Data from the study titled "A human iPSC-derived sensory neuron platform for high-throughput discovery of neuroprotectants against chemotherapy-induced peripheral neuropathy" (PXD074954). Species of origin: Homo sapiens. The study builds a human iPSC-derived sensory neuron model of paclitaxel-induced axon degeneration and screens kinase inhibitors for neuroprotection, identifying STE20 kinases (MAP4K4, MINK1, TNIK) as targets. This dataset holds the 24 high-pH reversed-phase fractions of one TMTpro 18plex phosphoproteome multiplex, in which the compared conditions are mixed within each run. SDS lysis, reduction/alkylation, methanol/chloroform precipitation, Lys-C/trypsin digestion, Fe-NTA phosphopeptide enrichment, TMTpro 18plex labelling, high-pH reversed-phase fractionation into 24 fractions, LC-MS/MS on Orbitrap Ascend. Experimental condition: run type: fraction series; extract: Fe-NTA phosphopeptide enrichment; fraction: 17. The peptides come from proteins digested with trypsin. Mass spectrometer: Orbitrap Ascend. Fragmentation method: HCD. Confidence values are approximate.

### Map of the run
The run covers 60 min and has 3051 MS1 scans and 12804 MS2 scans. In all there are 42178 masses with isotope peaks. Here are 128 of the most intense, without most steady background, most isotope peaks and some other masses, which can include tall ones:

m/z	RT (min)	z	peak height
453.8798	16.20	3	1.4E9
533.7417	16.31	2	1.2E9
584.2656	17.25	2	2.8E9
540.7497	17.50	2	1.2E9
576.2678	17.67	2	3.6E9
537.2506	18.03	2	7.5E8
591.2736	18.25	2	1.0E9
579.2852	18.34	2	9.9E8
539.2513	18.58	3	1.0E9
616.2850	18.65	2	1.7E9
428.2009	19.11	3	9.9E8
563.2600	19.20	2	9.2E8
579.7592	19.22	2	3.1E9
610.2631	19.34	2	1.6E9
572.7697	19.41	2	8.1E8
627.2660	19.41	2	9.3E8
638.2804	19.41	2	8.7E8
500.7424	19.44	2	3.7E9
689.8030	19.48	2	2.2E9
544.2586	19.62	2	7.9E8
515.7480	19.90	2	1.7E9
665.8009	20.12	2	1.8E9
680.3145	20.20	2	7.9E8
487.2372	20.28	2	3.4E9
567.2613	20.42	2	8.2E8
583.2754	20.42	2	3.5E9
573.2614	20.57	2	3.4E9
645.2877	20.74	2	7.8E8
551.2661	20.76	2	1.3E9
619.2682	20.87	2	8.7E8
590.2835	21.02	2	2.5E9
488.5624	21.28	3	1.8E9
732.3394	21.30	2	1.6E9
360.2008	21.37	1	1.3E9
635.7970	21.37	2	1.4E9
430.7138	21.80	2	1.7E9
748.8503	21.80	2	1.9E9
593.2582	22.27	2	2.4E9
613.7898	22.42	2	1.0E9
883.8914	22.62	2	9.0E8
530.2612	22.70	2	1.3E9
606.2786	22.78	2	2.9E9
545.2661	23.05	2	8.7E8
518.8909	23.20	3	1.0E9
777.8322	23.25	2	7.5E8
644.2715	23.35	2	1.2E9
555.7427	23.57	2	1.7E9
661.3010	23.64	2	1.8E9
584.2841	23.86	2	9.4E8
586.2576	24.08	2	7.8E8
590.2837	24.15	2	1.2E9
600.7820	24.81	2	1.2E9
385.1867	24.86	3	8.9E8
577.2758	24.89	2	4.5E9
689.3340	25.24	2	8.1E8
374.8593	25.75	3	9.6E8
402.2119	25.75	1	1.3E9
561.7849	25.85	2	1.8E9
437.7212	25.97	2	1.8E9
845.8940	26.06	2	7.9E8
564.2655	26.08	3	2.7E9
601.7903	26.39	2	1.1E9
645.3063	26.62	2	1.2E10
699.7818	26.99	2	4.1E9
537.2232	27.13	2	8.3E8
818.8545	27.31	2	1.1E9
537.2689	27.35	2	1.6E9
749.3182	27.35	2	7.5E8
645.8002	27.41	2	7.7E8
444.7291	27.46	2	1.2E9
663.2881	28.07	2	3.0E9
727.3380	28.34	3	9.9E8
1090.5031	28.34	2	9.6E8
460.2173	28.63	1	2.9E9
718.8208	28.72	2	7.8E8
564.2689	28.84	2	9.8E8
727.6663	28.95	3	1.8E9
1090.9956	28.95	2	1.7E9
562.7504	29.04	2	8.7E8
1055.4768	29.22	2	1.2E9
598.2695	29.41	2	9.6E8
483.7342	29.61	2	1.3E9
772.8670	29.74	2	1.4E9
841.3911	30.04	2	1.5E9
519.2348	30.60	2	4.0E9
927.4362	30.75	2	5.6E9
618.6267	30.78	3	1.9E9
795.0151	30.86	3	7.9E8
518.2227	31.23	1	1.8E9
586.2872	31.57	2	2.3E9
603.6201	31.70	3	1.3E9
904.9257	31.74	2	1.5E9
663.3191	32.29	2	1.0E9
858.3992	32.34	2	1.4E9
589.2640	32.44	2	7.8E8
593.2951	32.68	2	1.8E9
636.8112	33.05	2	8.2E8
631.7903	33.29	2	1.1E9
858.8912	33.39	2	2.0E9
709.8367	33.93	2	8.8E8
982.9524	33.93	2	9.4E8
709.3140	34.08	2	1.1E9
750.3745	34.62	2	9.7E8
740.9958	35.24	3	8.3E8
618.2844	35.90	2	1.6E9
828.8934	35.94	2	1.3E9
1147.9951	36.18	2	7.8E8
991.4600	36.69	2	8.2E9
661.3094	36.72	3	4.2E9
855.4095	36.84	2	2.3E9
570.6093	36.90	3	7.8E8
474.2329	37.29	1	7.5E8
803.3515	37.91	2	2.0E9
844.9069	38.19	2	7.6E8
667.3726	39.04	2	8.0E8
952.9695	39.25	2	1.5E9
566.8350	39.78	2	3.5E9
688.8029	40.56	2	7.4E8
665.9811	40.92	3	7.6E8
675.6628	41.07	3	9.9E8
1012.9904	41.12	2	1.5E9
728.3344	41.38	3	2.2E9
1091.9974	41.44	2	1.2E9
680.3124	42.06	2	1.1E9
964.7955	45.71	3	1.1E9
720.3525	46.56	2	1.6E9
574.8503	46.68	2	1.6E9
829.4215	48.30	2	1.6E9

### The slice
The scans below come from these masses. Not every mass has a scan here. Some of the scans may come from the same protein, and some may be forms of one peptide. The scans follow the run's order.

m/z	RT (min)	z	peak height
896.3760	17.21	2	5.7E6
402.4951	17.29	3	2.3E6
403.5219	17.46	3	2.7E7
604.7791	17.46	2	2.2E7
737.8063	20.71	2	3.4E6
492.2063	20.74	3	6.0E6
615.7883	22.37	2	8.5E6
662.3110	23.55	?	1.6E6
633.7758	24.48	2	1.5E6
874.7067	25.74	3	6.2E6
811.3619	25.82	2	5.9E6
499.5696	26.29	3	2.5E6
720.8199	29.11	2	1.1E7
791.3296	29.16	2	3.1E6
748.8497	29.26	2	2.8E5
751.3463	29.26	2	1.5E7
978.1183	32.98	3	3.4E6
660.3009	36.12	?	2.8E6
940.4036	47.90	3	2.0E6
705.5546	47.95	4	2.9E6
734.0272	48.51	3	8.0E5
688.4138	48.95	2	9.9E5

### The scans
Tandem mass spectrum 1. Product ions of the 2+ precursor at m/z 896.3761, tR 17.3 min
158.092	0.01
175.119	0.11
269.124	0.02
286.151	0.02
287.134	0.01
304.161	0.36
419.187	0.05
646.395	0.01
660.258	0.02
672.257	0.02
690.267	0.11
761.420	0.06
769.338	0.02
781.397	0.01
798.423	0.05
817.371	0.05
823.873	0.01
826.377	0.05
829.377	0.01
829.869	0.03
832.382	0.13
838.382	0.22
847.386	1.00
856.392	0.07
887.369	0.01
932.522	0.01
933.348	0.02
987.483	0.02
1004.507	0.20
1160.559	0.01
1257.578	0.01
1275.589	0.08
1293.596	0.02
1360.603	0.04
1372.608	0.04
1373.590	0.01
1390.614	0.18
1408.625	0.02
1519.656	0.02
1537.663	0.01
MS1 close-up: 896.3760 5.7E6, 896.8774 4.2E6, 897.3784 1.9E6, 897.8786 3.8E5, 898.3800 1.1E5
What each peak is: y1 +R 175.12; y2 +E 304.16; y3 +D 419.19; b3 +(tmtpro)-ANR 646.40; b4 +D 761.42; b6 +QD 1004.51; y1-NH3 158.09; y2-H2O 286.15; y2-NH3 287.13; y6-H3PO4 690.27; y8-H3PO4 933.35; b6-NH3 987.48; b8-H3PO4 1160.56; b9-H3PO4 1275.59; b10-H3PO4 1390.61; b11-H3PO4 1519.66; parent-H3PO4++ 847.39; parent-H2O++ 887.37
Peptide matches:
* (tmtpro)-ANRDQDSS(ph)DDER (65%)
* (tmtpro)-ANRDQDS(ph)SDDER (35%)
The doubt is over which residue is modified.

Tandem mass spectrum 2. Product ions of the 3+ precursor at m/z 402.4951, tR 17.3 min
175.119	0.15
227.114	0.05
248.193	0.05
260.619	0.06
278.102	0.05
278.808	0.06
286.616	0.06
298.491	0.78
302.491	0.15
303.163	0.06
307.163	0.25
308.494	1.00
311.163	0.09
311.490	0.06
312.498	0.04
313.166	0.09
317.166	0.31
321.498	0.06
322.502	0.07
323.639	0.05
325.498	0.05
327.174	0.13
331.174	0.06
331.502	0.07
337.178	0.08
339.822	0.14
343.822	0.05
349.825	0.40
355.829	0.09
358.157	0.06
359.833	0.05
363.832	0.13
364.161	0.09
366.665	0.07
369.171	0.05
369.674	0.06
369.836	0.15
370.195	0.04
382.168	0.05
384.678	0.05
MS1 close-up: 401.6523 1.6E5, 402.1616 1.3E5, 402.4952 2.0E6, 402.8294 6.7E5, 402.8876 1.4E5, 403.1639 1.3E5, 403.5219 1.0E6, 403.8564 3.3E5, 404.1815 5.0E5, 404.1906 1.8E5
What each peak is: nothing assigned
Peptide matches: unassigned

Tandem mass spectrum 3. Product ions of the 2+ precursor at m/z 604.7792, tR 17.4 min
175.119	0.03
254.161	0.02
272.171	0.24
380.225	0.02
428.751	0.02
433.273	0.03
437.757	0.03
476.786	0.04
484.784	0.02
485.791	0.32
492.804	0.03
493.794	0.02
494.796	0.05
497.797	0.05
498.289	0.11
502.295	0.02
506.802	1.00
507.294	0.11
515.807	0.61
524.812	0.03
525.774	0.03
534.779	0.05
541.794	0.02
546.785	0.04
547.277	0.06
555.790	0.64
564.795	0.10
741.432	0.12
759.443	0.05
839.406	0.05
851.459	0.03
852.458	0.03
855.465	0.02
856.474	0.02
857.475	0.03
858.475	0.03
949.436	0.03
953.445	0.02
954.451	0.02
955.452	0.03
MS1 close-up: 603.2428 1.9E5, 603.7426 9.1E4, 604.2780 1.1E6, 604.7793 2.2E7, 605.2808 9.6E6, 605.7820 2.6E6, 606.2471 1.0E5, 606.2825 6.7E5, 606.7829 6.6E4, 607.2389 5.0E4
What each peak is: y1 +R 175.12; y2 +P 272.17; y2-H2O 254.16; b3-H3PO4 502.30; b5-H3PO4 839.41; parent-H3PO4++ 555.79
Peptide matches:
* (tmtpro)-GS(ph)ART(ph)PR (98%)

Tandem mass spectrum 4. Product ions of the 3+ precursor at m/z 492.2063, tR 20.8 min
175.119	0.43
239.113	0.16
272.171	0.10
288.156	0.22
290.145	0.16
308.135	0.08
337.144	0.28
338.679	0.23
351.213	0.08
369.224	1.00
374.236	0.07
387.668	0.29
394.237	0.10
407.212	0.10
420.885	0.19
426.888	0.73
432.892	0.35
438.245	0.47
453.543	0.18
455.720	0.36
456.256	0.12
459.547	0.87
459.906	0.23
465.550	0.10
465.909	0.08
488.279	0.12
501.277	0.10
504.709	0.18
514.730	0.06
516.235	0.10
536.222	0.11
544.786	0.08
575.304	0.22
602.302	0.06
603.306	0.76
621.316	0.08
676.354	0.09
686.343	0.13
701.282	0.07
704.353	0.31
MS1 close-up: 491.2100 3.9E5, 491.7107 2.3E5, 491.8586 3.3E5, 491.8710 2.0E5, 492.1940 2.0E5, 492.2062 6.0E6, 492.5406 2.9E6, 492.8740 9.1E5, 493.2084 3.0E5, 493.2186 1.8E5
What each peak is: y1 +R 175.12; y2 +P 272.17; y3 +P 369.22; y4 +S(ph) 536.22; y5++ +H 337.14; y6++ +T 387.67; b4 701.28; y3-H2O 351.21; y4-H3PO4 438.25; y5-H3PO4 575.30; y5-H3PO4++ 288.16; y6-H3PO4 676.35; y6-H3PO4++ 338.68; b3-H3PO4 488.28; b4-H3PO4 603.31; b5-H3PO4 704.35; b7-H3PO4++ 504.71; parent-H3PO4+++ 459.55; int. TH 239.11
Peptide matches:
* (tmtpro)-S(ph)GGDTHS(ph)PPR (99%)

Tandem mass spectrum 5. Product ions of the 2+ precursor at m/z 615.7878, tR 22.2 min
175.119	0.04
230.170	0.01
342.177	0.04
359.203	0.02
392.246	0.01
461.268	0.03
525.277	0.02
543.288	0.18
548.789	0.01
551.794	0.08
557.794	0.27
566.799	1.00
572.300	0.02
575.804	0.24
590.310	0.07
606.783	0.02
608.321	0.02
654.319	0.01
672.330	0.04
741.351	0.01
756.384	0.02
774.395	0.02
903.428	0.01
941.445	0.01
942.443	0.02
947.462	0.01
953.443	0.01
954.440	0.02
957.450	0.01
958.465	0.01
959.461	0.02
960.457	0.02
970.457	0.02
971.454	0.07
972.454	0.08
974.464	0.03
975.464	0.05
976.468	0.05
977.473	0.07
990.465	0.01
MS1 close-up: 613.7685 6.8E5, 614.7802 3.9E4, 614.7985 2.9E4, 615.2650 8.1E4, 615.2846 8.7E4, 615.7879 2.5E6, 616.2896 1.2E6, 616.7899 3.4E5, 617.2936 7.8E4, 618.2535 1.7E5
What each peak is: y1 +R 175.12; y3 +PS 359.20; y5 +PS 543.29; y6 +E 672.33; b1 +(tmtpro)-S 392.25; y3-NH3 342.18; y5-H2O 525.28; y6-H2O 654.32; y7-H3PO4 741.35; b2-H3PO4 461.27; b3-H3PO4 590.31; b5-H3PO4 774.40; parent-H3PO4++ 566.80; parent-H2O++ 606.78
Peptide matches:
* (tmtpro)-SS(ph)EPSPSR (95%)

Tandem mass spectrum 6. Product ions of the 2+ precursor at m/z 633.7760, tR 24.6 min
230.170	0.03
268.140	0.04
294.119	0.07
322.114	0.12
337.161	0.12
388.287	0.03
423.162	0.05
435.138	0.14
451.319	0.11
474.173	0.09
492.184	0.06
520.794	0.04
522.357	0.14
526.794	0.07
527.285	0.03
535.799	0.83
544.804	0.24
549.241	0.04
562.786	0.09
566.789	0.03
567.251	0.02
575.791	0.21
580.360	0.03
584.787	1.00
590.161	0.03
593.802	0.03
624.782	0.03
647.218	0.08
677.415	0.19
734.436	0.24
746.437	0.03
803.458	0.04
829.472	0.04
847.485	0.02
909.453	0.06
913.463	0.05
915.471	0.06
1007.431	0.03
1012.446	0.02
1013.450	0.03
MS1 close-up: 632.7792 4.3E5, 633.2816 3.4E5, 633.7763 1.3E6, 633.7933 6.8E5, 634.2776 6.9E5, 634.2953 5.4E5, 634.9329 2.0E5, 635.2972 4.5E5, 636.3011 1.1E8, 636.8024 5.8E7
What each peak is: y1 +K(tmtpro) 451.32; y2 +A 522.36; y4 +PD 734.44; y5-H3PO4 803.46; b2-H3PO4 268.14; b3-H3PO4 435.14; b5-H3PO4 647.22; parent-H3PO4++ 584.79; parent-H2O++ 624.78
Peptide matches:
* (ac)-S(ph)RS(ph)PDAK(tmtpro) (99%)

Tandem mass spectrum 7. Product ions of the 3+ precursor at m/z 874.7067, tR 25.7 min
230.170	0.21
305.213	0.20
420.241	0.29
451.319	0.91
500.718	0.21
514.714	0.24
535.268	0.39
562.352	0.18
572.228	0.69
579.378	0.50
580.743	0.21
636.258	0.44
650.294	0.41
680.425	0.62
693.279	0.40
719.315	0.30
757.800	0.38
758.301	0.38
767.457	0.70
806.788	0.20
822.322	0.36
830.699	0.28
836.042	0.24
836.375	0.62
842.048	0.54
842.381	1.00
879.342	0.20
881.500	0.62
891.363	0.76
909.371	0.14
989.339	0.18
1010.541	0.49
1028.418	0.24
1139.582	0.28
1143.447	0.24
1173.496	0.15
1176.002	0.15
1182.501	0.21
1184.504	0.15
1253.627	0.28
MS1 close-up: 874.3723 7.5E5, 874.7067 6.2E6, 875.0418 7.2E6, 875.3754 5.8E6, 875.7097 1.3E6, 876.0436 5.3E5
What each peak is: y1 +K(tmtpro) 451.32; y2 +Q 579.38; y3 +T 680.43; y4 +S 767.46; y5 +N 881.50; y6 +E 1010.54; y7 +E 1139.58; y8 +N 1253.63; b1 +(tmtpro)-D 420.24; b2 +D 535.27; b3 +D 650.29; b6 +S(ph)GD 989.34; b11++ 806.79; y2-NH3 562.35; b4-H3PO4 719.32; b6-H3PO4 891.36; b7-H3PO4 1028.42; b7-H3PO4++ 514.71; b8-H3PO4 1143.45; b8-H3PO4++ 572.23; b9-H3PO4++ 636.26; b10-H3PO4++ 693.28; b11-H3PO4++ 757.80; b12-H3PO4++ 822.32; b13-H3PO4++ 879.34; parent-H3PO4+++ 842.05; tag ion 305.21; b11-H3PO4++ isotope 758.30; parent-H3PO4+++ isotope 842.38
Peptide matches:
* (tmtpro)-DDDS(ph)GDHDQNEENSTQK(tmtpro) (99%)

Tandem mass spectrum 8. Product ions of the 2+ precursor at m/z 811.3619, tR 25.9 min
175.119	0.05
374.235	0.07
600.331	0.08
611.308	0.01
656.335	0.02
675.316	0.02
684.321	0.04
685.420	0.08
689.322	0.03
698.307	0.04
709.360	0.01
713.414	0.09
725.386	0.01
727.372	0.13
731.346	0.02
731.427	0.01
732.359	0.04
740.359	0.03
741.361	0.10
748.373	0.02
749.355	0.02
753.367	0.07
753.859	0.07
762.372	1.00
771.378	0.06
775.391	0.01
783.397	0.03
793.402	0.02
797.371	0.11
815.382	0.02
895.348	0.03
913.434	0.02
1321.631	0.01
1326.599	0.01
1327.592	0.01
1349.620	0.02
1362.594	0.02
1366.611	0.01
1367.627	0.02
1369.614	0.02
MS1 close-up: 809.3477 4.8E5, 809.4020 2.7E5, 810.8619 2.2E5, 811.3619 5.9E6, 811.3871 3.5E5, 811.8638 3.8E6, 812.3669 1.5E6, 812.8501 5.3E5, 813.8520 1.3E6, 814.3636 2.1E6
What each peak is: nothing assigned
Peptide matches: unknown

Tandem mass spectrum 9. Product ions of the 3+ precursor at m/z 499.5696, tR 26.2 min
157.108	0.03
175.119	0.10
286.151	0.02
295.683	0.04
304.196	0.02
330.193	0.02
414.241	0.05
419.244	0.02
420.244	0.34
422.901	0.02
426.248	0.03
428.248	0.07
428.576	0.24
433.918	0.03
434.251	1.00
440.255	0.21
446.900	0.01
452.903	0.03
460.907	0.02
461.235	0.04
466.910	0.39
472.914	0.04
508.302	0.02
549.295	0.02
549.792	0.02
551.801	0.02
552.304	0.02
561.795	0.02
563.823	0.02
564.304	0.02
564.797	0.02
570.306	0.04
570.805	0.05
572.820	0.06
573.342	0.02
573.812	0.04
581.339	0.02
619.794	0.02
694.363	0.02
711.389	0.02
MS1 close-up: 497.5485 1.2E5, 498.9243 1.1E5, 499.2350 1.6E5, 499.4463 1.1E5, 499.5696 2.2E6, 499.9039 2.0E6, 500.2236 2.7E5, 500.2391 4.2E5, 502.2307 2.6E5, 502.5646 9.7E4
What each peak is: y1 +R 175.12; b1 +(tmtpro)-E 434.25; b2++ +R 295.68; y1-H2O 157.11; y2-H2O 286.15; b2-NH3 573.34; b3-H3PO4++ 330.19; parent-H3PO4+++ 466.91
Peptide matches:
* (tmtpro)-ERS(ph)LS(ph)RER (95%)

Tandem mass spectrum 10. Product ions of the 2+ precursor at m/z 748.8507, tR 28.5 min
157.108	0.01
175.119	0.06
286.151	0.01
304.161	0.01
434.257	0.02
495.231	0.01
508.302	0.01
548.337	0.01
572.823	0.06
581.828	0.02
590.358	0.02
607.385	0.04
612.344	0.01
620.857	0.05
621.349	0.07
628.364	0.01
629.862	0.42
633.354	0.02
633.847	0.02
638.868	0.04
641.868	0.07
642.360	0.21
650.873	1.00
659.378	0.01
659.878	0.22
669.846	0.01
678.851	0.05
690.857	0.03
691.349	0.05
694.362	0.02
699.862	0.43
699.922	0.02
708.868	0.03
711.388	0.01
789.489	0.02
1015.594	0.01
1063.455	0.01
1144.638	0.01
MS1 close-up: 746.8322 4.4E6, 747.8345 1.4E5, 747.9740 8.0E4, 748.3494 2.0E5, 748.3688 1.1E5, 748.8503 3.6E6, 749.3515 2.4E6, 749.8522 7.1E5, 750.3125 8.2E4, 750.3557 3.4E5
What each peak is: y1 +R 175.12; y2 +E 304.16; b1 +(tmtpro)-E 434.26; b2 +R 590.36; y1-H2O 157.11; y2-H2O 286.15; b3-H3PO4 659.38; parent-H3PO4++ 699.86
Peptide matches:
* (tmtpro)-ERS(ph)LS(ph)RER (99%)

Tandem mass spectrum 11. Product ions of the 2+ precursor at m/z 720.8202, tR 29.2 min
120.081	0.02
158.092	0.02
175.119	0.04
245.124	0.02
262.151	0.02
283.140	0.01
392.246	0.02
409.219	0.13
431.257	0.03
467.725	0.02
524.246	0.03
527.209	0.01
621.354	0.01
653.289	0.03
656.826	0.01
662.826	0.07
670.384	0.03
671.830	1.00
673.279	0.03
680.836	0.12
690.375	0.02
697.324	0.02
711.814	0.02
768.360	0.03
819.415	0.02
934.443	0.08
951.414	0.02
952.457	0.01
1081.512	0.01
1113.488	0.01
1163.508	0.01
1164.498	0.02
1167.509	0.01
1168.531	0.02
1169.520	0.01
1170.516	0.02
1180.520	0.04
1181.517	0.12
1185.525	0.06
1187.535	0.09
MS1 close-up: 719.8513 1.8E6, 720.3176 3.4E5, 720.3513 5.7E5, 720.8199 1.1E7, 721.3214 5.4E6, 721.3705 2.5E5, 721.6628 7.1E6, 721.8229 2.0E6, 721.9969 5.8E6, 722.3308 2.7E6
What each peak is: y1 +R 175.12; y2 +S 262.15; y3 +F 409.22; y4 +D 524.25; y5 +E 653.29; b1 +(tmtpro)-S 392.25; b3 +TQ 621.35; y1-NH3 158.09; y2-NH3 245.12; y8-H3PO4 951.41; b4-H3PO4 690.38; b5-H3PO4 819.42; b6-H3PO4 934.44; b7-H3PO4 1081.51; parent-H3PO4++ 671.83; parent-H2O++ 711.81; imm(F) 120.08
Peptide matches:
* (tmtpro)-STQS(ph)EDFSR (98%)

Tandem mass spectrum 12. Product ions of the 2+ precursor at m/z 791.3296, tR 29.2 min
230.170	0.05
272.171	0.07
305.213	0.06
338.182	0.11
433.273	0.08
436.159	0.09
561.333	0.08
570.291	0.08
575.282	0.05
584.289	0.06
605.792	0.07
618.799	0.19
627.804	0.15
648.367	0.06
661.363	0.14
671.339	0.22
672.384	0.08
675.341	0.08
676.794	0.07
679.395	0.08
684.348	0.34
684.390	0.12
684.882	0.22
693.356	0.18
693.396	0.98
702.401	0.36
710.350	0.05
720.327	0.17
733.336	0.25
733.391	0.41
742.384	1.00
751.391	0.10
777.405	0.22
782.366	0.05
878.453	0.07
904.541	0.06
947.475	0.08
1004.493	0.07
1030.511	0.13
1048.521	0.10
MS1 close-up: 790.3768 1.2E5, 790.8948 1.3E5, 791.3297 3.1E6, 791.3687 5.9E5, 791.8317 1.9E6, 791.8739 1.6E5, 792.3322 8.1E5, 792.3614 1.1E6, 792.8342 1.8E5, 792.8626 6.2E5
What each peak is: y3 +HS(ph)I 436.16; b1 +(tmtpro)-Q 433.27; b2 +Q 561.33; b3 +S 648.37; b4 +E 777.41; b5 +T 878.45; y3-H3PO4 338.18; b6-H3PO4 947.48; b7-H3PO4 1048.52; b9-H3PO4++ 676.79; tag ion 305.21
Peptide matches:
* (tmtpro)-QQSETS(ph)THS(ph)I (70%)
* (tmtpro)-QQSETST(ph)HS(ph)I (15%)
The doubt is over which residue is modified.

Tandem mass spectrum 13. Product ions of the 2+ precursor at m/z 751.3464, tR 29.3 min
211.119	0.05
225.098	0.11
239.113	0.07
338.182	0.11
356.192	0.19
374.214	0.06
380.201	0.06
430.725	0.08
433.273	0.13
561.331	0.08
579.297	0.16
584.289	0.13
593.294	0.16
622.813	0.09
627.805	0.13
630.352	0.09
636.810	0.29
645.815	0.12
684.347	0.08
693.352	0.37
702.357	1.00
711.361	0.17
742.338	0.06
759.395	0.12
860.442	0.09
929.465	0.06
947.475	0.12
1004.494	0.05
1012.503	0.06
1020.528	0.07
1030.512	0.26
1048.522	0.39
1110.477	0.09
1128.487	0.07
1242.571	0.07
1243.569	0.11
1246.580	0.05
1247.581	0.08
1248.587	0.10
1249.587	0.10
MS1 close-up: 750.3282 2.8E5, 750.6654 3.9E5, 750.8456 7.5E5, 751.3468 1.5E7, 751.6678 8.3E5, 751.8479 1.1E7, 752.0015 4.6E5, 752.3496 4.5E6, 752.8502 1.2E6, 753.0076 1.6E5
What each peak is: y3 +HSI 356.19; b1 +(tmtpro)-Q 433.27; b2 +Q 561.33; y3-H2O 338.18; b3-H3PO4 630.35; b4-H3PO4 759.40; b5-H3PO4 860.44; b6-H3PO4 947.48; b7-H3PO4 1048.52; b7-H2O 1128.49; b8-H3PO4++ 593.29; b9-H3PO4++ 636.81; parent-H3PO4++ 702.36; parent-H2O++ 742.34; int. TH-CO 211.12; int. HS 225.10; int. TH 239.11
Peptide matches:
* (tmtpro)-QQS(ph)ETSTHSI (95%)

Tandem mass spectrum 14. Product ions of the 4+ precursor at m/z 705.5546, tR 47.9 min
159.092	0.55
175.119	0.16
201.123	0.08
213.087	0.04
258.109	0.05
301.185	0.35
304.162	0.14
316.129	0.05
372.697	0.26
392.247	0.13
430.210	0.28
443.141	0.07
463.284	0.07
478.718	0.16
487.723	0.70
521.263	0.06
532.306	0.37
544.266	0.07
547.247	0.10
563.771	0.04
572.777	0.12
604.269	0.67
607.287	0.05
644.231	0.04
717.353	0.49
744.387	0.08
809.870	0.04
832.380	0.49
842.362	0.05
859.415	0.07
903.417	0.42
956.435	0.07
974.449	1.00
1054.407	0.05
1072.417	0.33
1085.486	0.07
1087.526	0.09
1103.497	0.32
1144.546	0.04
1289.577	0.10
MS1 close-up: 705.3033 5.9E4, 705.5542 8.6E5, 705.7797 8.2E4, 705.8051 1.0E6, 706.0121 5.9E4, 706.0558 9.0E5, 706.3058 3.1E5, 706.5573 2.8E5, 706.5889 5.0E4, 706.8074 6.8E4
What each peak is: y1 +R 175.12; y2 +E 304.16; y4 +NE 547.25; y5 +G 604.27; y6 +L 717.35; y7 +D 832.38; y8 +A 903.42; y9 +A 974.45; y10 +E 1103.50; y11 +W 1289.58; b1 +(tmtpro)-S 392.25; b2 +A 463.28; b5 +S(ph)PD 842.36; b7 +DD 1072.42; y10-H2O 1085.49; b3-H3PO4 532.31; b5-H3PO4 744.39; b6-H3PO4 859.42; b7-H2O 1054.41; b8-H3PO4 1087.53; b9-H3PO4 1144.55; int. PD 213.09; int. AAD 258.11; int. WE 316.13; int. PDDD 443.14; imm(W) 159.09
Peptide matches:
* (tmtpro)-SAS(ph)PDDDLGSSNWEAADLGNEER (99%)

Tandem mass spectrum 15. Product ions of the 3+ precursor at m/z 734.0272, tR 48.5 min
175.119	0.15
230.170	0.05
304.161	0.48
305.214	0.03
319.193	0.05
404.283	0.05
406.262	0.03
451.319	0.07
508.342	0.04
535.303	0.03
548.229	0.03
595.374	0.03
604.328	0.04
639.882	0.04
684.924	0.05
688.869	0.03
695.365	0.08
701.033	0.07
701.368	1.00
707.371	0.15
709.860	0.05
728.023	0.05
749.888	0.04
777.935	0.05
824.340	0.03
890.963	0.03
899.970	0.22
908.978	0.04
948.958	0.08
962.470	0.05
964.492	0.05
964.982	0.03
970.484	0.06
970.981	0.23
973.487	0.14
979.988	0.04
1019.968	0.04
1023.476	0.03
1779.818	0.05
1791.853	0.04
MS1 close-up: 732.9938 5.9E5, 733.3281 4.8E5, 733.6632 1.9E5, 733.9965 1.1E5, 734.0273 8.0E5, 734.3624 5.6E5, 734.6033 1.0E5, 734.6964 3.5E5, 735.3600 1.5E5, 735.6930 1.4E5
What each peak is: y1 +R 175.12; y2 +E 304.16; y4 +ED 548.23; y6 +FE 824.34; y9++ +ELK(tmtpro) 749.89; b1 +(tmtpro)-T 406.26; b2 +E 535.30; b6++ 688.87; b10++ 948.96; b3-H3PO4 604.33; b6-H3PO4++ 639.88; b8-H3PO4++ 777.94; b10-H3PO4++ 899.97; b11-H3PO4++ 964.49; parent-H3PO4+++ 701.37; parent-H2O+++ 728.02; tag ion 305.21
Peptide matches:
* (tmtpro)-TES(ph)ELK(tmtpro)FEEDER (99%)

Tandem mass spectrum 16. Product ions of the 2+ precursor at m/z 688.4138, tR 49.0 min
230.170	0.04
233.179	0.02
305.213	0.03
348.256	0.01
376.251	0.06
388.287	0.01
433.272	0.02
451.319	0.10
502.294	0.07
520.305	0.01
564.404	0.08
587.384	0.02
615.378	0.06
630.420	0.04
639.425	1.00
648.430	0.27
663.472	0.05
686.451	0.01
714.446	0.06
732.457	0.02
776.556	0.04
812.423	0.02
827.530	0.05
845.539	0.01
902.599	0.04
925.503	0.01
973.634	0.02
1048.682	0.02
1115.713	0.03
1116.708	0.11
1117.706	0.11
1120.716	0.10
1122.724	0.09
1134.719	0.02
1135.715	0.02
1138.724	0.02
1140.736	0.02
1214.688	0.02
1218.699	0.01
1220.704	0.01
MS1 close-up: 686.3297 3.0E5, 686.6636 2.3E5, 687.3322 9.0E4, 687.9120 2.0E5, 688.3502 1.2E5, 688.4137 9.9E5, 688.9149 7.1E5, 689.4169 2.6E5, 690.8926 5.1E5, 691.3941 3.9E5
What each peak is: y1 +K(tmtpro) 451.32; y2 +L 564.40; y3 +V 663.47; y4 +I 776.56; b1 +(tmtpro)-A 376.25; b2 +G 433.27; b5 +S(ph)IV 812.42; b6 +L 925.50; y6-H3PO4 902.60; b3-H3PO4 502.29; b4-H3PO4 615.38; b5-H3PO4 714.45; b6-H3PO4 827.53; a1 348.26; parent-H3PO4++ 639.43; tag ion 305.21
Peptide matches:
* (tmtpro)-AGS(ph)IVLK(tmtpro) (99%)

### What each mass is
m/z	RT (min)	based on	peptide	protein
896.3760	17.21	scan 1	(tmtpro)-ANRDQDSS(ph)DDER (site uncertain)	DCAF8
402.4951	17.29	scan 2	no label	-
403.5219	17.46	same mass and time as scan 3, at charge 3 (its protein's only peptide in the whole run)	(tmtpro)-GS(ph)ART(ph)PR	CRMP1 (rests on one peptide)
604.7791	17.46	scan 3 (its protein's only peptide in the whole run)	(tmtpro)-GS(ph)ART(ph)PR	CRMP1 (rests on one peptide)
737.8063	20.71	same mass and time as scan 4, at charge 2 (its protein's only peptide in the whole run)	(tmtpro)-S(ph)GGDTHS(ph)PPR	SRGAP3 (rests on one peptide)
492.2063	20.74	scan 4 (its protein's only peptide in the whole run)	(tmtpro)-S(ph)GGDTHS(ph)PPR	SRGAP3 (rests on one peptide)
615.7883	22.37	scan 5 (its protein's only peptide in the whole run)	(tmtpro)-SS(ph)EPSPSR	CACNG8 (rests on one peptide)
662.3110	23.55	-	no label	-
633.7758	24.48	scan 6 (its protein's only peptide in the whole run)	(ac)-S(ph)RS(ph)PDAK(tmtpro)	CNOT4 (rests on one peptide)
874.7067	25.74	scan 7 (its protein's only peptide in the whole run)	(tmtpro)-DDDS(ph)GDHDQNEENSTQK(tmtpro)	EIF4E2 (rests on one peptide)
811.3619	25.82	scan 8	no label	-
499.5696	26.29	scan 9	(tmtpro)-ERS(ph)LS(ph)RER	SRSF3
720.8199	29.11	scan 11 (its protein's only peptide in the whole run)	(tmtpro)-STQS(ph)EDFSR	RASAL2 (rests on one peptide)
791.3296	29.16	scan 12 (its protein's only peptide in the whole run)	(tmtpro)-QQSETS(ph)THS(ph)I (site uncertain)	RASA3 (rests on one peptide)
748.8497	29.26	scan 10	(tmtpro)-ERS(ph)LS(ph)RER	SRSF3
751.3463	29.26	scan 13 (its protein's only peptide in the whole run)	(tmtpro)-QQS(ph)ETSTHSI	RASA3 (rests on one peptide)
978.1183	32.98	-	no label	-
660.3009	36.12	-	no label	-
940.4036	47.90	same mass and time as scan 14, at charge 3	(tmtpro)-SAS(ph)PDDDLGSSNWEAADLGNEER	SMAP
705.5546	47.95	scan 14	(tmtpro)-SAS(ph)PDDDLGSSNWEAADLGNEER	SMAP
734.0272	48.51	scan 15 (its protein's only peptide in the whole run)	(tmtpro)-TES(ph)ELK(tmtpro)FEEDER	MACF1 (rests on one peptide)
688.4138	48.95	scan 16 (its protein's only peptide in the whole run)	(tmtpro)-AGS(ph)IVLK(tmtpro)	ARPC5 (rests on one peptide)